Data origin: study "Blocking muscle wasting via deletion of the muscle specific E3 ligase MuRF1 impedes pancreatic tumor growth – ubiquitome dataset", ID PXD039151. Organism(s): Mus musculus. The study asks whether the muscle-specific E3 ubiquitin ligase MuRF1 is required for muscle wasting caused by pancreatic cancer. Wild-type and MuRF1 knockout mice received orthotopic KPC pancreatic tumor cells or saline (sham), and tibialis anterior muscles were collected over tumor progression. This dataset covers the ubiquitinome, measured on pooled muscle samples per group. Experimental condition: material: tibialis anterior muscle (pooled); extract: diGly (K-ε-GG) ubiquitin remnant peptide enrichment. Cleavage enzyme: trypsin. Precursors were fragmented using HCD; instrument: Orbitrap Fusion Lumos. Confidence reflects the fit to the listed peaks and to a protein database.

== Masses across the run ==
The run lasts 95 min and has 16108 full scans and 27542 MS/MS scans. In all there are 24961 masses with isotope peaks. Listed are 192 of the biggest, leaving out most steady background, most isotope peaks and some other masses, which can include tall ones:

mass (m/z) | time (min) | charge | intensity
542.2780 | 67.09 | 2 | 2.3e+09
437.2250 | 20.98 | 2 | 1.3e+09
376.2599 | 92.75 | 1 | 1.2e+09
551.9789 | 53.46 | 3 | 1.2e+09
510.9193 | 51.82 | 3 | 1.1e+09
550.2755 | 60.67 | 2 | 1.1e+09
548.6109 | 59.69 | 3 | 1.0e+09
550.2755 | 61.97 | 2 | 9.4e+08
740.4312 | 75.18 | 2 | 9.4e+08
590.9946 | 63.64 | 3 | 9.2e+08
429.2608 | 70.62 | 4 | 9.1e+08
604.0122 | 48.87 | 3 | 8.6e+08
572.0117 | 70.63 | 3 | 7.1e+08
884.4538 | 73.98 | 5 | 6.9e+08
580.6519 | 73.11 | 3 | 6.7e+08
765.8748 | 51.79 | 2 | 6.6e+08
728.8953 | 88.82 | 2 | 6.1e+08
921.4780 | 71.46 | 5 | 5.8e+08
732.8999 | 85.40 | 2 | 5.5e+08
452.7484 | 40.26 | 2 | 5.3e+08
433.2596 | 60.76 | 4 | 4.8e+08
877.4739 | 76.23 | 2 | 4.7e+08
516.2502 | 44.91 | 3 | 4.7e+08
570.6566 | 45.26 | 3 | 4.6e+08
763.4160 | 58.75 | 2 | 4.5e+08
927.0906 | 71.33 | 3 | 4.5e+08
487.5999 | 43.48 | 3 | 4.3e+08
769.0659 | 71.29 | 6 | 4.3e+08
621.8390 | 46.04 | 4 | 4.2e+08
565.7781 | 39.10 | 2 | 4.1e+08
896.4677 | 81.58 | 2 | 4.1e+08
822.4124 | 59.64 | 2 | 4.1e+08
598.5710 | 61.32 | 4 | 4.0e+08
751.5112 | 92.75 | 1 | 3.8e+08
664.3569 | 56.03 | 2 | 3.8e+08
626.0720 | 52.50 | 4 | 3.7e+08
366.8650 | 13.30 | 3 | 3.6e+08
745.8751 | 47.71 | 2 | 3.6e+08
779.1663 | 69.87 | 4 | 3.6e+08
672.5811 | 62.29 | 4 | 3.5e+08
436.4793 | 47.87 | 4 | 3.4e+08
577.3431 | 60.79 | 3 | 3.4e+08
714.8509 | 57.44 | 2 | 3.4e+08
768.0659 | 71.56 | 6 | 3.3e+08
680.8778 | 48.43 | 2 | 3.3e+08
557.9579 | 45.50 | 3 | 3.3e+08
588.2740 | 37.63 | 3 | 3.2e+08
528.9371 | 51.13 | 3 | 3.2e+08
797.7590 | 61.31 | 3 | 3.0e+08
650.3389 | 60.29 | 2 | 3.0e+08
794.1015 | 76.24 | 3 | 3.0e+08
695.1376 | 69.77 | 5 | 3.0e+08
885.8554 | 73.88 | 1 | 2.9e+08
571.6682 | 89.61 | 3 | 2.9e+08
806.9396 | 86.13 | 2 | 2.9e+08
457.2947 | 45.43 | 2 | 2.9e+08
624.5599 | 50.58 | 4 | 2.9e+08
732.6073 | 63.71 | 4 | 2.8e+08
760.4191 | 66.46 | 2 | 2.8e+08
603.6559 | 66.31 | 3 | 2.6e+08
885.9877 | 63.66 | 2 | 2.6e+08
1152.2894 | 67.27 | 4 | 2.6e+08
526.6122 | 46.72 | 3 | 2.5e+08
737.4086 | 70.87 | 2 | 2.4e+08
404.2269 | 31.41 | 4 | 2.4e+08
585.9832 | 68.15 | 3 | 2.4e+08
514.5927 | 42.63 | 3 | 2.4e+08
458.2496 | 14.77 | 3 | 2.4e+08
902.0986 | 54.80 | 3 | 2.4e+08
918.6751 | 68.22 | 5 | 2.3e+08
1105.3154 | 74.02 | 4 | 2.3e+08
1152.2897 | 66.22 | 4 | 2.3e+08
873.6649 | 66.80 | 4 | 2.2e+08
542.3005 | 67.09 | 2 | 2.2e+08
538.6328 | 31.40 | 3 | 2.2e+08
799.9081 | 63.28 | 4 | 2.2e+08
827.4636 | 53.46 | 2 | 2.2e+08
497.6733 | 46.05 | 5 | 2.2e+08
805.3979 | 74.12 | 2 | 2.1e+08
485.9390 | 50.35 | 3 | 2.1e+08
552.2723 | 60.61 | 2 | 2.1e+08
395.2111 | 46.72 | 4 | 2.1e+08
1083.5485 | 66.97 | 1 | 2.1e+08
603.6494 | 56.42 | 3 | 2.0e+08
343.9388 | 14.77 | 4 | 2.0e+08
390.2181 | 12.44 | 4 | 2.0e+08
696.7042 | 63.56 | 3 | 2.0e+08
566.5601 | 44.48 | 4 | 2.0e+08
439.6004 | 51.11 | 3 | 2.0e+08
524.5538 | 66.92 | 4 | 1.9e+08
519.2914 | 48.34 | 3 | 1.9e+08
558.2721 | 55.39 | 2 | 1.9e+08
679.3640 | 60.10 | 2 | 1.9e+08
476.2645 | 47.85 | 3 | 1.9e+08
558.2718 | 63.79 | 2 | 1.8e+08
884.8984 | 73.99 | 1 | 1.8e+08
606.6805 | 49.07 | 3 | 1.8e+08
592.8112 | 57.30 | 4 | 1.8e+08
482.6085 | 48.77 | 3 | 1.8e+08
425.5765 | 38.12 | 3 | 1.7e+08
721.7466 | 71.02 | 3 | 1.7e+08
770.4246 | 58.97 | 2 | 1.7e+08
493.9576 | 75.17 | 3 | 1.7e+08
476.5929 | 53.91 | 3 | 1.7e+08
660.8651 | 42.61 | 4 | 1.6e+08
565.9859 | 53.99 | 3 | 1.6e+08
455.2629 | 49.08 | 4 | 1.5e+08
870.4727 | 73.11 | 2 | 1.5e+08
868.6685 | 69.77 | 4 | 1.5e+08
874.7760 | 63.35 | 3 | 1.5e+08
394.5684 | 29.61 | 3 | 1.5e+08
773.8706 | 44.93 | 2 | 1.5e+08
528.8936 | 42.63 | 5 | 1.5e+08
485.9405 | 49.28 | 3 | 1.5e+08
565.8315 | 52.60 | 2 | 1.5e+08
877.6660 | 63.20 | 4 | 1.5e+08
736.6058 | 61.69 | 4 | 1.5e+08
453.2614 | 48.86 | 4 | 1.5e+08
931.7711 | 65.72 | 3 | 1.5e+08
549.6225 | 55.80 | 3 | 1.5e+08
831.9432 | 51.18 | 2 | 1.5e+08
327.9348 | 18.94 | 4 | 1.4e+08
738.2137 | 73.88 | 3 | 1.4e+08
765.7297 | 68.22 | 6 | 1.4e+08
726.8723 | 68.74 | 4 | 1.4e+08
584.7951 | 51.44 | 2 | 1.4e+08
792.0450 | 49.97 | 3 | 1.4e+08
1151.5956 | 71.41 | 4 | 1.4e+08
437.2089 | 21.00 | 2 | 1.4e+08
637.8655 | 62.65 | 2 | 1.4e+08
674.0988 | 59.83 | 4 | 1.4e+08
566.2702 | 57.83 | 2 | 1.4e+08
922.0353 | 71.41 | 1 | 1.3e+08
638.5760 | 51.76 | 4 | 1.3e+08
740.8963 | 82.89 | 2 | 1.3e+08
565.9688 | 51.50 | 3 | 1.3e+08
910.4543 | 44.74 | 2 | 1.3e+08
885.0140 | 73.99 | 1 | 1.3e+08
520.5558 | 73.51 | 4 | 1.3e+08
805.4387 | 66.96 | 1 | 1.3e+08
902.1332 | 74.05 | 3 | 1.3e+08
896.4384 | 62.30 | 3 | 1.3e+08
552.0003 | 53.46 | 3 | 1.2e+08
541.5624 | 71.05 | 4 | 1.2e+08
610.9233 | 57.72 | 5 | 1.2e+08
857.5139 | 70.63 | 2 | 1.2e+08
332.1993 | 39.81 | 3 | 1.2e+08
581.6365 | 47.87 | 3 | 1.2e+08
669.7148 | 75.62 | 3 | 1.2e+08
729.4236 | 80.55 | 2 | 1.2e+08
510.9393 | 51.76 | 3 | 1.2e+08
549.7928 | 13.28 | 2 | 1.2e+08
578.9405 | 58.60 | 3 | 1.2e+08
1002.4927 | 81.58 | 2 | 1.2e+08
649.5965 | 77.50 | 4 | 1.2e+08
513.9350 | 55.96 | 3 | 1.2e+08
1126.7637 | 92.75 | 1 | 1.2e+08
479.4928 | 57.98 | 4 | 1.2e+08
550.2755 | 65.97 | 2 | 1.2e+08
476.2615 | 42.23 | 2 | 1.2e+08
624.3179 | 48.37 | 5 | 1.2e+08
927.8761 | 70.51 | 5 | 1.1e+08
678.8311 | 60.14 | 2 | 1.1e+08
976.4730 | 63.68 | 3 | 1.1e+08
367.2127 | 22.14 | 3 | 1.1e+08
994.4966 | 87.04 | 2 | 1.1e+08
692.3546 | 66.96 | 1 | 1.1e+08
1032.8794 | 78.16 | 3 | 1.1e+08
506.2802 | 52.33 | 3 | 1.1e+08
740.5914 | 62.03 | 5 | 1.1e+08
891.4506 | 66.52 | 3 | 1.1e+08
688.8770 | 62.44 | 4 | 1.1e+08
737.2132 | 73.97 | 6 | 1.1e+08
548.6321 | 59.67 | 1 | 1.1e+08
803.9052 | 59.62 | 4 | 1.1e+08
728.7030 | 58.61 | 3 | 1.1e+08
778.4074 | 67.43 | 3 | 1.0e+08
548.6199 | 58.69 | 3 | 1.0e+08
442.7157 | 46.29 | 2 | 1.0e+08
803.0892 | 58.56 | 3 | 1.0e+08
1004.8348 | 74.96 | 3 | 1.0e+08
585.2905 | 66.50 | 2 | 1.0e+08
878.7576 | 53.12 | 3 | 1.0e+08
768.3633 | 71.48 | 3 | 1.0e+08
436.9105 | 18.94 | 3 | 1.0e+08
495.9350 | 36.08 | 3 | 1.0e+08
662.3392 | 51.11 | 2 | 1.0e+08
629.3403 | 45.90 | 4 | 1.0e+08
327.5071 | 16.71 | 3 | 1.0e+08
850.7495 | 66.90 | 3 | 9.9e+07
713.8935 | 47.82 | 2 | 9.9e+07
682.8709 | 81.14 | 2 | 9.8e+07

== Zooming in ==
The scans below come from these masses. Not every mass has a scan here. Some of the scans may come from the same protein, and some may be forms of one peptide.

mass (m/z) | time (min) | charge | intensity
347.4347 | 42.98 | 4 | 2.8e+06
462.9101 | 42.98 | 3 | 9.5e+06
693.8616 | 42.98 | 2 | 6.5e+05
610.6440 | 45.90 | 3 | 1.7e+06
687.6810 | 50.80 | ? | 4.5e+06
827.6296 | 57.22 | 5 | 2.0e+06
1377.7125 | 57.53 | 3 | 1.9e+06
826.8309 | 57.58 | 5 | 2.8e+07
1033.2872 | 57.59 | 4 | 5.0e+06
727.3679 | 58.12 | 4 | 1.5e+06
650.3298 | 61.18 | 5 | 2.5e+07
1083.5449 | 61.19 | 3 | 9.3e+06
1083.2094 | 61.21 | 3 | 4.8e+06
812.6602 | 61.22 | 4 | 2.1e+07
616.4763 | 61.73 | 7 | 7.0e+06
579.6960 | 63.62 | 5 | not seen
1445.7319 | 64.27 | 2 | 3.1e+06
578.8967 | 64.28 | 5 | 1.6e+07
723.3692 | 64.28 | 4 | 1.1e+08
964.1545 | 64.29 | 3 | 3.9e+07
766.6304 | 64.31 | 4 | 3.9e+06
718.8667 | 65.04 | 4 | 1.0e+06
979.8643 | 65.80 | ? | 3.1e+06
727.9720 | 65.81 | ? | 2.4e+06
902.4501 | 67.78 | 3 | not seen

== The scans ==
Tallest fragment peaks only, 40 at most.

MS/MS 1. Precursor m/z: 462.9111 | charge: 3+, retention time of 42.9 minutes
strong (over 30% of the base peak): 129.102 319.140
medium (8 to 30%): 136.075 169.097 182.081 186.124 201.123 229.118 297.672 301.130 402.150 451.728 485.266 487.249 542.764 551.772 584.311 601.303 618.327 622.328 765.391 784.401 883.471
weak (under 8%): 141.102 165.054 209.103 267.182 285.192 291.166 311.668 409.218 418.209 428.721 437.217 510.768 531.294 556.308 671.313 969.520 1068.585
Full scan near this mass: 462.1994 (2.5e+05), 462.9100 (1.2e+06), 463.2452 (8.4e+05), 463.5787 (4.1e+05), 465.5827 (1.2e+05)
Ion assignments:
ion	m/z
y1 +Y	182.081
y2 +H	319.140
y3 +V	418.209
y4 +L	531.294
y5 +S	618.327
y6 +F	765.391
y7 2+ +H	451.728
y8 2+ +A	487.249
y9 2+ +E	551.772
y10 2+ +V	601.303
b2 +GK	186.124
b3 +V	285.192
b5 +EA	485.266
b6 +H	622.328
b6 2+	311.668
b8 2+ +FS	428.721
b9 +L	969.520
b10 +V	1068.585
y2-H2O	301.130
y9-H2O 2+	542.764
b2-NH3	169.097
b3-H2O	267.182
internal SL	201.123
internal AH	209.103
internal VE	229.118
internal VEAH	437.217
imm. Y	136.075
Peptide: GKVEAHFSLVHY
Confidence: near certain

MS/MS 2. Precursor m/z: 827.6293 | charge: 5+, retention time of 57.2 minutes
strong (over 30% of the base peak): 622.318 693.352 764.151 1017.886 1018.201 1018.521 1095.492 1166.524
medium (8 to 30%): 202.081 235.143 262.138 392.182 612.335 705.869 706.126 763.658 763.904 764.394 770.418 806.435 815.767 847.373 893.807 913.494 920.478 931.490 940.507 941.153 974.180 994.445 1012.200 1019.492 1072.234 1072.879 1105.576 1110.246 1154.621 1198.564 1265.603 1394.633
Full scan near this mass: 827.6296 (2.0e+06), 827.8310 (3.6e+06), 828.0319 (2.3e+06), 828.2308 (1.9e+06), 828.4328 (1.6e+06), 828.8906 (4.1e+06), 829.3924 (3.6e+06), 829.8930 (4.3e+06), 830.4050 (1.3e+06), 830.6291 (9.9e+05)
Ion assignments:
ion	m/z
y2 +DK	262.138
y5 +GW(kyn)L	622.318
y6 +A	693.352
y7 +I	806.435
y8 +N	920.478
y10 +DY	1198.564
b2 +SN	202.081
b17 2+	931.490
b21 2+	1154.621
b22 3+ +H	815.767
b24 3+ +YA	893.807
b30 3+	1110.246
b11-NH3 2+	612.335
Peptide: SNNFQKPKPAKGKVEAHFSLVHYAGTVDYNIAGW(kyn)LDK
Confidence: toss-up

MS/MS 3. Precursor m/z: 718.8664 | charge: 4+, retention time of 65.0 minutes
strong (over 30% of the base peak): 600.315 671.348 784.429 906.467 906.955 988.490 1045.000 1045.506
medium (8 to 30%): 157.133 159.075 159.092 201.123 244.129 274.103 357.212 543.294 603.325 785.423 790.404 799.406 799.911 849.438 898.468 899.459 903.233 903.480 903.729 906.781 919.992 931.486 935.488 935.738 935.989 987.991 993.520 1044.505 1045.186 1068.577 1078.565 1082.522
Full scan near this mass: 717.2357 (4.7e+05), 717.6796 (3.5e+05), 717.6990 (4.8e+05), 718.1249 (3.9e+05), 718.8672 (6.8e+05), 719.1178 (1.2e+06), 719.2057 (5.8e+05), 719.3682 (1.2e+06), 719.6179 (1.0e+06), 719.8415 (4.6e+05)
Ion assignments:
ion	m/z
y2 +D(-h2o)K	244.129
y3 +L	357.212
y4 +W	543.294
y5 +G	600.315
y6 +A	671.348
y7 +I	784.429
y8 +N	898.468
b10	1068.577
b11 2+ +H	603.325
b15 2+	799.406
b17 2+ +VD	906.467
b18 2+ +Y	987.991
b19 2+ +N	1045.000
y9-NH3	1044.505
b15-H2O 2+	790.404
internal GT	159.075
internal SL	201.123
imm. W	159.092
b15 2+ M+1	799.911
b18 2+ M+1	988.490
b19 2+ M+1	1045.506
Peptide: GKVEAHFSLVHYAGTVDYNIAGWLD(-h2o)K
Confidence: toss-up

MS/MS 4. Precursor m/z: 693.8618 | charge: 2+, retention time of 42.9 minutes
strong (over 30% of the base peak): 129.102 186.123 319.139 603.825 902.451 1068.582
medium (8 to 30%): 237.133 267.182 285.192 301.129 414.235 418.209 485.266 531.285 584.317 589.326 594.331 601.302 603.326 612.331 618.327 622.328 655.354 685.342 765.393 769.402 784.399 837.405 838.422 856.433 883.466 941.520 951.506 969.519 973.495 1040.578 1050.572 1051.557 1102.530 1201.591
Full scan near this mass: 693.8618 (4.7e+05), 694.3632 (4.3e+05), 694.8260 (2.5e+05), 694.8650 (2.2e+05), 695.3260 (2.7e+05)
Same neutral mass as scan 1, in a different charge state and at about the same time. Shared peaks include that scan's b9, b10, y2, y3, y4, y5, y6 and y10 2+.
Ion assignments:
ion	m/z
y2 +HY	319.139
y3 +V	418.209
y4 +L	531.285
y5 +S	618.327
y6 +F	765.393
y7 +H	902.451
y8 +A	973.495
y9 +E	1102.530
y10 +V	1201.591
y10 2+	601.302
b2 +GK	186.123
b3 +V	285.192
b4 +E	414.235
b5 +A	485.266
b6 +H	622.328
b7 +F	769.402
b8 +S	856.433
b9 +L	969.519
b10 +V	1068.582
b11 2+ +H	603.326
y2-H2O	301.129
b3-H2O	267.182
b8-H2O	838.422
b9-H2O	951.506
b10-H2O	1050.572
b10-NH3	1051.557
a6	594.331
a9	941.520
precursor-NH3 2+	685.342
internal VH	237.133
b11 2+ M+1	603.825
Peptide: GKVEAHFSLVHY
Confidence: near certain

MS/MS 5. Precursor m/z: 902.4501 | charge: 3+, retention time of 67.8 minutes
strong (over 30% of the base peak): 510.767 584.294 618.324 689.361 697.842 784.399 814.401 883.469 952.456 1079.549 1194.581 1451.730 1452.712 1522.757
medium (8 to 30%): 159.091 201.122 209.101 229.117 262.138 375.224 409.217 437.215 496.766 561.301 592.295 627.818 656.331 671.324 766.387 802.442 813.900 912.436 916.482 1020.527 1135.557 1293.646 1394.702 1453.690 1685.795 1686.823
Ion assignments:
ion	m/z
y2 +DK	262.138
y3 +L	375.224
y4 +W	561.301
y5 +G	618.324
y6 +A	689.361
y7 +I	802.442
y8 +N	916.482
y9 +Y	1079.549
y10 +D	1194.581
y11 +V	1293.646
y12 +T	1394.702
y12 2+	697.842
y13 +G	1451.730
y14 +A	1522.757
y15 +Y	1685.795
b2 +VE	229.117
b4 +AH	437.215
b5 +F	584.294
b6 +S	671.324
b7 +L	784.399
b8 +V	883.469
b9 +H	1020.527
b9 2+	510.767
b10 2+ +Y	592.295
b11 2+ +A	627.818
b12 2+ +G	656.331
b15 2+ +TVD	813.900
b17 2+ +YN	952.456
b7-H2O	766.387
a2	201.122
a4	409.217
internal AH	209.101
imm. W	159.091
b15 2+ M+1	814.401
Peptide: VEAHFSLVHYAGTVDYNIAGWLDK
Confidence: near certain

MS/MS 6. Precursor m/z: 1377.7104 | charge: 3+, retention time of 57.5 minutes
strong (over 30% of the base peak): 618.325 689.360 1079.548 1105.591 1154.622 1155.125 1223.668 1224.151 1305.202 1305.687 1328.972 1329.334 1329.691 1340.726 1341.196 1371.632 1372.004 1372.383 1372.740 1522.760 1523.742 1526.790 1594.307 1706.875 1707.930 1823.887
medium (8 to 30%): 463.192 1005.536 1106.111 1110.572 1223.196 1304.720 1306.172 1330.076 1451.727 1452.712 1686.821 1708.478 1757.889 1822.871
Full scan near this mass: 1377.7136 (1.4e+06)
Ion assignments: nothing assigned
Peptide: none found

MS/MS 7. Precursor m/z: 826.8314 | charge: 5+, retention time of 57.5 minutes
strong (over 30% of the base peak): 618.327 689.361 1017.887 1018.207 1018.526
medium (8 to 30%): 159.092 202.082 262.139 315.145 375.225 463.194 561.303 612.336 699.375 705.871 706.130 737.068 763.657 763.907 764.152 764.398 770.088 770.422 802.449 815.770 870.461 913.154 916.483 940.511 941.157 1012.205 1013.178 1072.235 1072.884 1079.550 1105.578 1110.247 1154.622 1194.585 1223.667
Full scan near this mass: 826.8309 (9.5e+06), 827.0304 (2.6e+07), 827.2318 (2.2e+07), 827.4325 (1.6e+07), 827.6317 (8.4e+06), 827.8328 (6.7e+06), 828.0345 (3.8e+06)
Compared with scan 5, this peptide measures about 1424.79 Da heavier. The peaks in common include scan 5's y3, y4, y5, y6, y7, y8, y9 and y10.
Ion assignments:
ion	m/z
y2 +DK	262.139
y3 +L	375.225
y4 +W	561.303
y5 +G	618.327
y6 +A	689.361
y7 +I	802.449
y8 +N	916.483
y9 +Y	1079.550
y10 +D	1194.585
y30 3+	1105.578
b2 +SN	202.082
b4 +NF	463.194
b19 3+	699.375
b20 3+ +L	737.068
b21 2+ +V	1154.622
b21 3+	770.088
b22 3+ +H	815.770
b29 3+	1072.235
b30 3+ +N	1110.247
b11-NH3	1223.667
b11-NH3 2+	612.336
internal AGW	315.145
imm. W	159.092
b21 3+ M+1	770.422
Peptide: SNNFQKPKPAKGKVEAHFSLVHYAGTVDYNIAGWLDK
Confidence: very likely

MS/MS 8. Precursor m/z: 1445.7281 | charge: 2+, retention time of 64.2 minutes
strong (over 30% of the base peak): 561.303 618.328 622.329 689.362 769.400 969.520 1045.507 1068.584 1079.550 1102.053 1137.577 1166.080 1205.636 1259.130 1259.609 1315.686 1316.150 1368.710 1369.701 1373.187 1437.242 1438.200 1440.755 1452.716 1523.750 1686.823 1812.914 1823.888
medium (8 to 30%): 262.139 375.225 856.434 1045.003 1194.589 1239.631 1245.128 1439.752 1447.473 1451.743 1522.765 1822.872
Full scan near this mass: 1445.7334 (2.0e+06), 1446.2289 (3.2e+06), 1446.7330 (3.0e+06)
Relative to scan 5, this peptide measures about 185.11 Da heavier. Shared peaks include that scan's y3, y4, y5, y6, y9, y10, y13 and y14. Moved by the same mass: that scan's b4 to 622.329 (b6 here), b5 to 769.400 (b7 here), b6 to 856.434 (b8 here), b7 to 969.520 (b9 here), b8 to 1068.584 (b10 here).
Ion assignments:
ion	m/z
y2 +DK	262.139
y3 +L	375.225
y4 +W	561.303
y5 +G	618.328
y6 +A	689.362
y9 +YNI	1079.550
y10 +D	1194.589
y13 +GTV	1451.743
y14 +A	1522.765
y16 +HY	1822.872
b6	622.329
b7 +F	769.400
b8 +S	856.434
b9 +L	969.520
b10 +V	1068.584
b11 +H	1205.636
b12 +Y	1368.710
b13 +A	1439.752
b19 2+	1045.003
precursor-NH3 2+	1437.242
b19 2+ M+1	1045.507
b13 M+1	1440.755
y16 M+1	1823.888
Peptide: GKVEAHFSLVHYAGTVDYNIAGWLDK
Confidence: near certain

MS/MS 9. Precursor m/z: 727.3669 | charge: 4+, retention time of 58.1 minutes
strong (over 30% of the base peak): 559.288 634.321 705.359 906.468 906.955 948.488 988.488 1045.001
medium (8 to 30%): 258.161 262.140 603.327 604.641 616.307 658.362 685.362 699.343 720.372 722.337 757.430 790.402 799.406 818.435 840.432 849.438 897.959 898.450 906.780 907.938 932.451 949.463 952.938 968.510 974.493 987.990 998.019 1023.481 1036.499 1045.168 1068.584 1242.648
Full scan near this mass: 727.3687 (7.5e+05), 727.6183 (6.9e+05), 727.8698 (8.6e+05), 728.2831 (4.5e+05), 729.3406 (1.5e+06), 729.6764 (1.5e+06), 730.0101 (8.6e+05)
Ion assignments:
ion	m/z
y2 +DK	262.140
y5 +GW(ox)L	634.321
y6 +A	705.359
y7 +I	818.435
b10	1068.584
b11 2+ +H	603.327
b13 2+ +YA	720.372
b15 2+ +GT	799.406
b17 2+ +VD	906.468
b17 3+	604.641
b18 2+ +Y	987.990
b19 2+ +N	1045.001
y4-H2O	559.288
y5-H2O	616.307
b15-H2O 2+	790.402
b16-NH3 2+	840.432
b17-NH3 2+	897.959
b19-NH3 2+	1036.499
b18 2+ M+1	988.488
Peptide: GKVEAHFSLVHYAGTVDYNIAGW(ox)LDK
Confidence: toss-up

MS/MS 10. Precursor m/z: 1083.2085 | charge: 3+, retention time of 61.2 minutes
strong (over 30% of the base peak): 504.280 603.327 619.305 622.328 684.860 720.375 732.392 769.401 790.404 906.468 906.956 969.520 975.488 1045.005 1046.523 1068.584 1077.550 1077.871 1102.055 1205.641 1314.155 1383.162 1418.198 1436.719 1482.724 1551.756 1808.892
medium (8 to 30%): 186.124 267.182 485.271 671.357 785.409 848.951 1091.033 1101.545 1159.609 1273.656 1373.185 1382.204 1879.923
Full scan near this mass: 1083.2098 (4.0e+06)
Against scan 8, the neutral mass is about 357.16 Da heavier. Recurring here: scan 8's b6, b7, b9, b10, b11 and b19 2+. Moved by the same mass: that scan's y2 to 619.305 (y4 here), y3 to 732.392 (y5 here), y5 to 975.488 (y7 here), y6 to 1046.523 (y8 here), y9 to 1436.719 (y11 here).
Ion assignments:
ion	m/z
y3 +K(gg)N(deam)K	504.280
y4 +D	619.305
y5 +L	732.392
y7 +GW	975.488
y8 +A	1046.523
y9 +I	1159.609
y10 +N	1273.656
y11 +Y	1436.719
y12 +D	1551.756
y15 +GTV	1808.892
y16 +A	1879.923
y23 2+	1382.204
b2 +GK	186.124
b5 +VEA	485.271
b6 +H	622.328
b7 +F	769.401
b9 +SL	969.520
b10 +V	1068.584
b11 +H	1205.641
b11 2+	603.327
b12 2+ +Y	684.860
b13 2+ +A	720.375
b16 2+ +GTV	848.951
b17 2+ +D	906.468
b19 2+ +YN	1045.005
b20 2+ +I	1101.545
y23-H2O 2+	1373.185
b3-H2O	267.182
b15-H2O 2+	790.404
precursor-NH3 3+	1077.550
b20 2+ M+1	1102.055
Peptide: GKVEAHFSLVHYAGTVDYNIAGWLDK(gg)N(deam)K
Confidence: very likely

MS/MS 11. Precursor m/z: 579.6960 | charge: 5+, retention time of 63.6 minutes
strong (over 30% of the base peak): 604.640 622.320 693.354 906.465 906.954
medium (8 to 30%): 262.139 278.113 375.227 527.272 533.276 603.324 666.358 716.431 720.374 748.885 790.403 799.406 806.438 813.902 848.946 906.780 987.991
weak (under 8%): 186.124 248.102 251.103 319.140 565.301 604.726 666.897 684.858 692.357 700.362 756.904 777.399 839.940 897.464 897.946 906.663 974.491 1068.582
Compared with scan 8, the neutral mass is about 4.00 Da heavier. Shared peaks include that scan's b6, b10, y2 and y3. Moved by the same mass: scan 8's y4 to 565.301, y6 to 693.354.
Ion assignments:
ion	m/z
y2 +DK	262.139
y3 +L	375.227
y4 +W(kyn)	565.301
y6 +AG	693.354
y7 +I	806.438
b2 +GK	186.124
b6	622.320
b10	1068.582
b11 2+ +H	603.324
b12 2+ +Y	684.858
b13 2+ +A	720.374
b14 2+ +G	748.885
b15 2+ +T	799.406
b15 3+	533.276
b16 2+ +V	848.946
b17 2+ +D	906.465
b17 3+	604.640
b18 2+ +Y	987.991
b22 3+	777.399
b15-H2O 2+	790.403
b16-H2O 2+	839.940
b17-H2O 2+	897.464
b17-NH3 2+	897.946
internal GW(kyn)	248.102
internal YN	278.113
internal AGW(kyn)	319.140
Peptide: GKVEAHFSLVHYAGTVDYNIAGW(kyn)LDK
Confidence: very likely

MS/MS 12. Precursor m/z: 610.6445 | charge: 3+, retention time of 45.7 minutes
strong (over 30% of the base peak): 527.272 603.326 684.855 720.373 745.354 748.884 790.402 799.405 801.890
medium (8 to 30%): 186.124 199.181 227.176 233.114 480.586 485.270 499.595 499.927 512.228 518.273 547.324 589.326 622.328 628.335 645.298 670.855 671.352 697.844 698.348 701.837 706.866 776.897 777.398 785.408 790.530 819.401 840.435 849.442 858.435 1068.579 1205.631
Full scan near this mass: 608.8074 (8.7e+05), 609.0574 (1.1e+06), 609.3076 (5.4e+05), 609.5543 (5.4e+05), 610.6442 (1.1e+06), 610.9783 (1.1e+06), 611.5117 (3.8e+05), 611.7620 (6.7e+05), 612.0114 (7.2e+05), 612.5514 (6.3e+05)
Compared with scan 1, the neutral mass is about 443.20 Da heavier. Recurring here: scan 1's b2, b5, b6 and b10.
Ion assignments:
ion	m/z
y2 +VD	233.114
b2 +GK	186.124
b5 +VEA	485.270
b6 +H	622.328
b10	1068.579
b11 +H	1205.631
b11 2+	603.326
b12 2+ +Y	684.855
b13 2+ +A	720.373
b14 2+ +G	748.884
b15 2+ +T	799.405
b15-H2O 2+	790.402
b16-NH3 2+	840.435
Peptide: GKVEAHFSLVHYAGTVD
Confidence: near certain

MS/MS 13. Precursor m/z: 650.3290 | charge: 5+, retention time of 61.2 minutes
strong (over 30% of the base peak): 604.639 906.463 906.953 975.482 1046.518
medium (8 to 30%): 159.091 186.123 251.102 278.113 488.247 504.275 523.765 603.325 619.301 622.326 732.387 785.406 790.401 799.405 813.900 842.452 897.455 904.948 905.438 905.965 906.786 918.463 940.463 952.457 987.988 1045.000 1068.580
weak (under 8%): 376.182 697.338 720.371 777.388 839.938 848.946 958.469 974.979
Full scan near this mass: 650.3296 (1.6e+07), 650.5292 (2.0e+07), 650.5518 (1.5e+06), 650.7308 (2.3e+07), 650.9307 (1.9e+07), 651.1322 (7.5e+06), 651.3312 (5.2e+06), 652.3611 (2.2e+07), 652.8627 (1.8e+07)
Same neutral mass as scan 10, in a different charge state and at about the same time. The peaks in common include scan 10's b16 2+, b17 2+, b19 2+, y3, y4, y5, y7 and y8.
Ion assignments:
ion	m/z
y3 +K(gg)N(deam)K	504.275
y4 +D	619.301
y5 +L	732.387
y6 +W	918.463
y7 +G	975.482
y7 2+	488.247
y8 +A	1046.518
y8 2+	523.765
y15 2+	904.948
y16 2+ +A	940.463
b2 +GK	186.123
b6	622.326
b10	1068.580
b11 2+ +H	603.325
b13 2+ +YA	720.371
b15 2+ +GT	799.405
b16 2+ +V	848.946
b17 2+ +D	906.463
b17 3+	604.639
b18 2+ +Y	987.988
b19 2+ +N	1045.000
b22 3+ +IAG	777.388
y7-NH3	958.469
b15-H2O 2+	790.401
b16-H2O 2+	839.938
b17-H2O 2+	897.455
internal YN	278.113
imm. W	159.091
Peptide: GKVEAHFSLVHYAGTVDYNIAGWLDK(gg)N(deam)K
Confidence: very likely

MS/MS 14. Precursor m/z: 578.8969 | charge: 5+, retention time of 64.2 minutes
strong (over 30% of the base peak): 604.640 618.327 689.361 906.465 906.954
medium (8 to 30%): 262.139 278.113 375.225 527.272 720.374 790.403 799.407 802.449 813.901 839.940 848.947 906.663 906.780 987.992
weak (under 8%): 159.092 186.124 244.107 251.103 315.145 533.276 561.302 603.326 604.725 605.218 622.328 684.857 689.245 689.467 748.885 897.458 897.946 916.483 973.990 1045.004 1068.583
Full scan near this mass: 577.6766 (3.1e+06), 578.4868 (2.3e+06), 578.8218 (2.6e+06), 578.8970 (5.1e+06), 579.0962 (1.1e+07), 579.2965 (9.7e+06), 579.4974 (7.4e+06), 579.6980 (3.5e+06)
The same neutral mass as scan 8, at another charge and at about the same time. The peaks in common include scan 8's b6, b10, b19 2+, y2, y3, y4, y5 and y6.
Ion assignments:
ion	m/z
y2 +DK	262.139
y3 +L	375.225
y4 +W	561.302
y5 +G	618.327
y6 +A	689.361
y7 +I	802.449
y8 +N	916.483
b2 +GK	186.124
b6	622.328
b10	1068.583
b11 2+ +H	603.326
b12 2+ +Y	684.857
b13 2+ +A	720.374
b14 2+ +G	748.885
b15 2+ +T	799.407
b15 3+	533.276
b16 2+ +V	848.947
b17 2+ +D	906.465
b17 3+	604.640
b18 2+ +Y	987.992
b19 2+ +N	1045.004
b15-H2O 2+	790.403
b16-H2O 2+	839.940
b17-H2O 2+	897.458
b17-NH3 2+	897.946
internal GW	244.107
internal YN	278.113
internal AGW	315.145
imm. W	159.092
Peptide: GKVEAHFSLVHYAGTVDYNIAGWLDK
Confidence: near certain

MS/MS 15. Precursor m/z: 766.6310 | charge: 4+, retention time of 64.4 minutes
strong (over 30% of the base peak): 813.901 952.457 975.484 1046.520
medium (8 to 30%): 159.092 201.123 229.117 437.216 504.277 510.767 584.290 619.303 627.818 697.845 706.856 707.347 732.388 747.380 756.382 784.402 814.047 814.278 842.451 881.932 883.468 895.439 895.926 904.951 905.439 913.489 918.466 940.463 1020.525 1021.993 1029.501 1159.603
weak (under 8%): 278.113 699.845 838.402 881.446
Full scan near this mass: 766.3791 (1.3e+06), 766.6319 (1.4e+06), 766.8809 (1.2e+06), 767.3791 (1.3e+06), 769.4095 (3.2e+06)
Ion assignments:
ion	m/z
y3 +K(gg)N(deam)K	504.277
y4 +D	619.303
y5 +L	732.388
y6 +W	918.466
y7 +G	975.484
y8 +A	1046.520
y9 +I	1159.603
y15 2+	904.951
y16 2+ +A	940.463
y17 2+ +Y	1021.993
b2 +VE	229.117
b4 +AH	437.216
b5 +F	584.290
b7 +SL	784.402
b8 +V	883.468
b9 +H	1020.525
b9 2+	510.767
b11 2+ +YA	627.818
b13 2+ +GT	706.856
b14 2+ +V	756.382
b15 2+ +D	813.901
b16 2+ +Y	895.439
b17 2+ +N	952.457
y8-NH3	1029.501
y15-H2O 2+	895.926
b13-H2O 2+	697.845
b14-H2O 2+	747.380
a2	201.123
internal YN	278.113
imm. W	159.092
Peptide: VEAHFSLVHYAGTVDYNIAGWLDK(gg)N(deam)K via the M+1 peak
Confidence: very likely

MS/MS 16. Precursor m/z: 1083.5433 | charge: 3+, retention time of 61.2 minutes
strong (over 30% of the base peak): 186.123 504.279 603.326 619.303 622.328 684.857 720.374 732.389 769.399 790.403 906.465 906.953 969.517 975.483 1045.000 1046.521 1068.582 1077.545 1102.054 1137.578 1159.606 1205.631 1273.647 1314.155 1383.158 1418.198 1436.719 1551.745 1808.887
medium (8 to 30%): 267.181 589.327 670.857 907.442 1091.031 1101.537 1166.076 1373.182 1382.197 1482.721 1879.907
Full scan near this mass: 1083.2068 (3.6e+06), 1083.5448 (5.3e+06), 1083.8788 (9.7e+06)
Ion assignments:
ion	m/z
y3 +K(gg)N(deam)K	504.279
y4 +D	619.303
y5 +L	732.389
y7 +GW	975.483
y8 +A	1046.521
y9 +I	1159.606
y10 +N	1273.647
y11 +Y	1436.719
y12 +D	1551.745
y15 +GTV	1808.887
y16 +A	1879.907
y23 2+	1382.197
b2 +GK	186.123
b6	622.328
b7 +F	769.399
b9 +SL	969.517
b10 +V	1068.582
b11 +H	1205.631
b11 2+	603.326
b12 2+ +Y	684.857
b13 2+ +A	720.374
b17 2+	906.465
b19 2+ +YN	1045.000
b20 2+ +I	1101.537
y23-H2O 2+	1373.182
b3-H2O	267.181
b15-H2O 2+	790.403
precursor-NH3 3+	1077.545
Peptide: GKVEAHFSLVHYAGTVDYNIAGWLDK(gg)N(deam)K via the M+1 peak
Confidence: very likely

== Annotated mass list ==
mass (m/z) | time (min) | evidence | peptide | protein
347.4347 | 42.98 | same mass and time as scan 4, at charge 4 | GKVEAHFSLVHY | Myh1
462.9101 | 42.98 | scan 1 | GKVEAHFSLVHY | Myh1
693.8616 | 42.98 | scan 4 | GKVEAHFSLVHY | Myh1
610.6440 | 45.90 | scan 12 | GKVEAHFSLVHYAGTVD | Myh1
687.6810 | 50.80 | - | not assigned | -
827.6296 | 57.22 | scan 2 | SNNFQKPKPAKGKVEAHFSLVHYAGTVDYNIAGW(kyn)LDK (only a guess) | Myh1, if the peptide is right
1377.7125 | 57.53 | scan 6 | not assigned | -
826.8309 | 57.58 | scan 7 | SNNFQKPKPAKGKVEAHFSLVHYAGTVDYNIAGWLDK | Myh1
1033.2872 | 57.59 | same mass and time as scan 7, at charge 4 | SNNFQKPKPAKGKVEAHFSLVHYAGTVDYNIAGWLDK | Myh1
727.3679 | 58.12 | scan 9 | GKVEAHFSLVHYAGTVDYNIAGW(ox)LDK (only a guess) | Myh1, if the peptide is right
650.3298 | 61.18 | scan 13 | GKVEAHFSLVHYAGTVDYNIAGWLDK(gg)N(deam)K | Myh1
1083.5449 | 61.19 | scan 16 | GKVEAHFSLVHYAGTVDYNIAGWLDK(gg)N(deam)K via the M+1 peak | Myh1
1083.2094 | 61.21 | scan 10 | GKVEAHFSLVHYAGTVDYNIAGWLDK(gg)N(deam)K | Myh1
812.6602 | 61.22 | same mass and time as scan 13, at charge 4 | GKVEAHFSLVHYAGTVDYNIAGWLDK(gg)N(deam)K | Myh1
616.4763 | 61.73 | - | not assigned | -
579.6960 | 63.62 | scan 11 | GKVEAHFSLVHYAGTVDYNIAGW(kyn)LDK | Myh1
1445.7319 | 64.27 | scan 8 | GKVEAHFSLVHYAGTVDYNIAGWLDK | Myh1
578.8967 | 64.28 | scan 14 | GKVEAHFSLVHYAGTVDYNIAGWLDK | Myh1
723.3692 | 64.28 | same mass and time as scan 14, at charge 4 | GKVEAHFSLVHYAGTVDYNIAGWLDK | Myh1
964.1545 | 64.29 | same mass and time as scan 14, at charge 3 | GKVEAHFSLVHYAGTVDYNIAGWLDK | Myh1
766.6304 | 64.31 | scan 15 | VEAHFSLVHYAGTVDYNIAGWLDK(gg)N(deam)K via the M+1 peak | Myh1
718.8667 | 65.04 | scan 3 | GKVEAHFSLVHYAGTVDYNIAGWLD(-h2o)K (only a guess) | Myh1, if the peptide is right
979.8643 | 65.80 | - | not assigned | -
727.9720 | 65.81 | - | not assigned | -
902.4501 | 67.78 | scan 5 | VEAHFSLVHYAGTVDYNIAGWLDK | Myh1

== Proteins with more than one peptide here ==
- Scans 1, 4, 5, 7, 8, 10, 11, 12, 13, 14, 15 and 16: 7 peptides of Myosin-1 (Myh1, Q5SX40). These scans cover residues 563-601 of its 1942 residues. Scans 2, 3 and 9 may belong here too.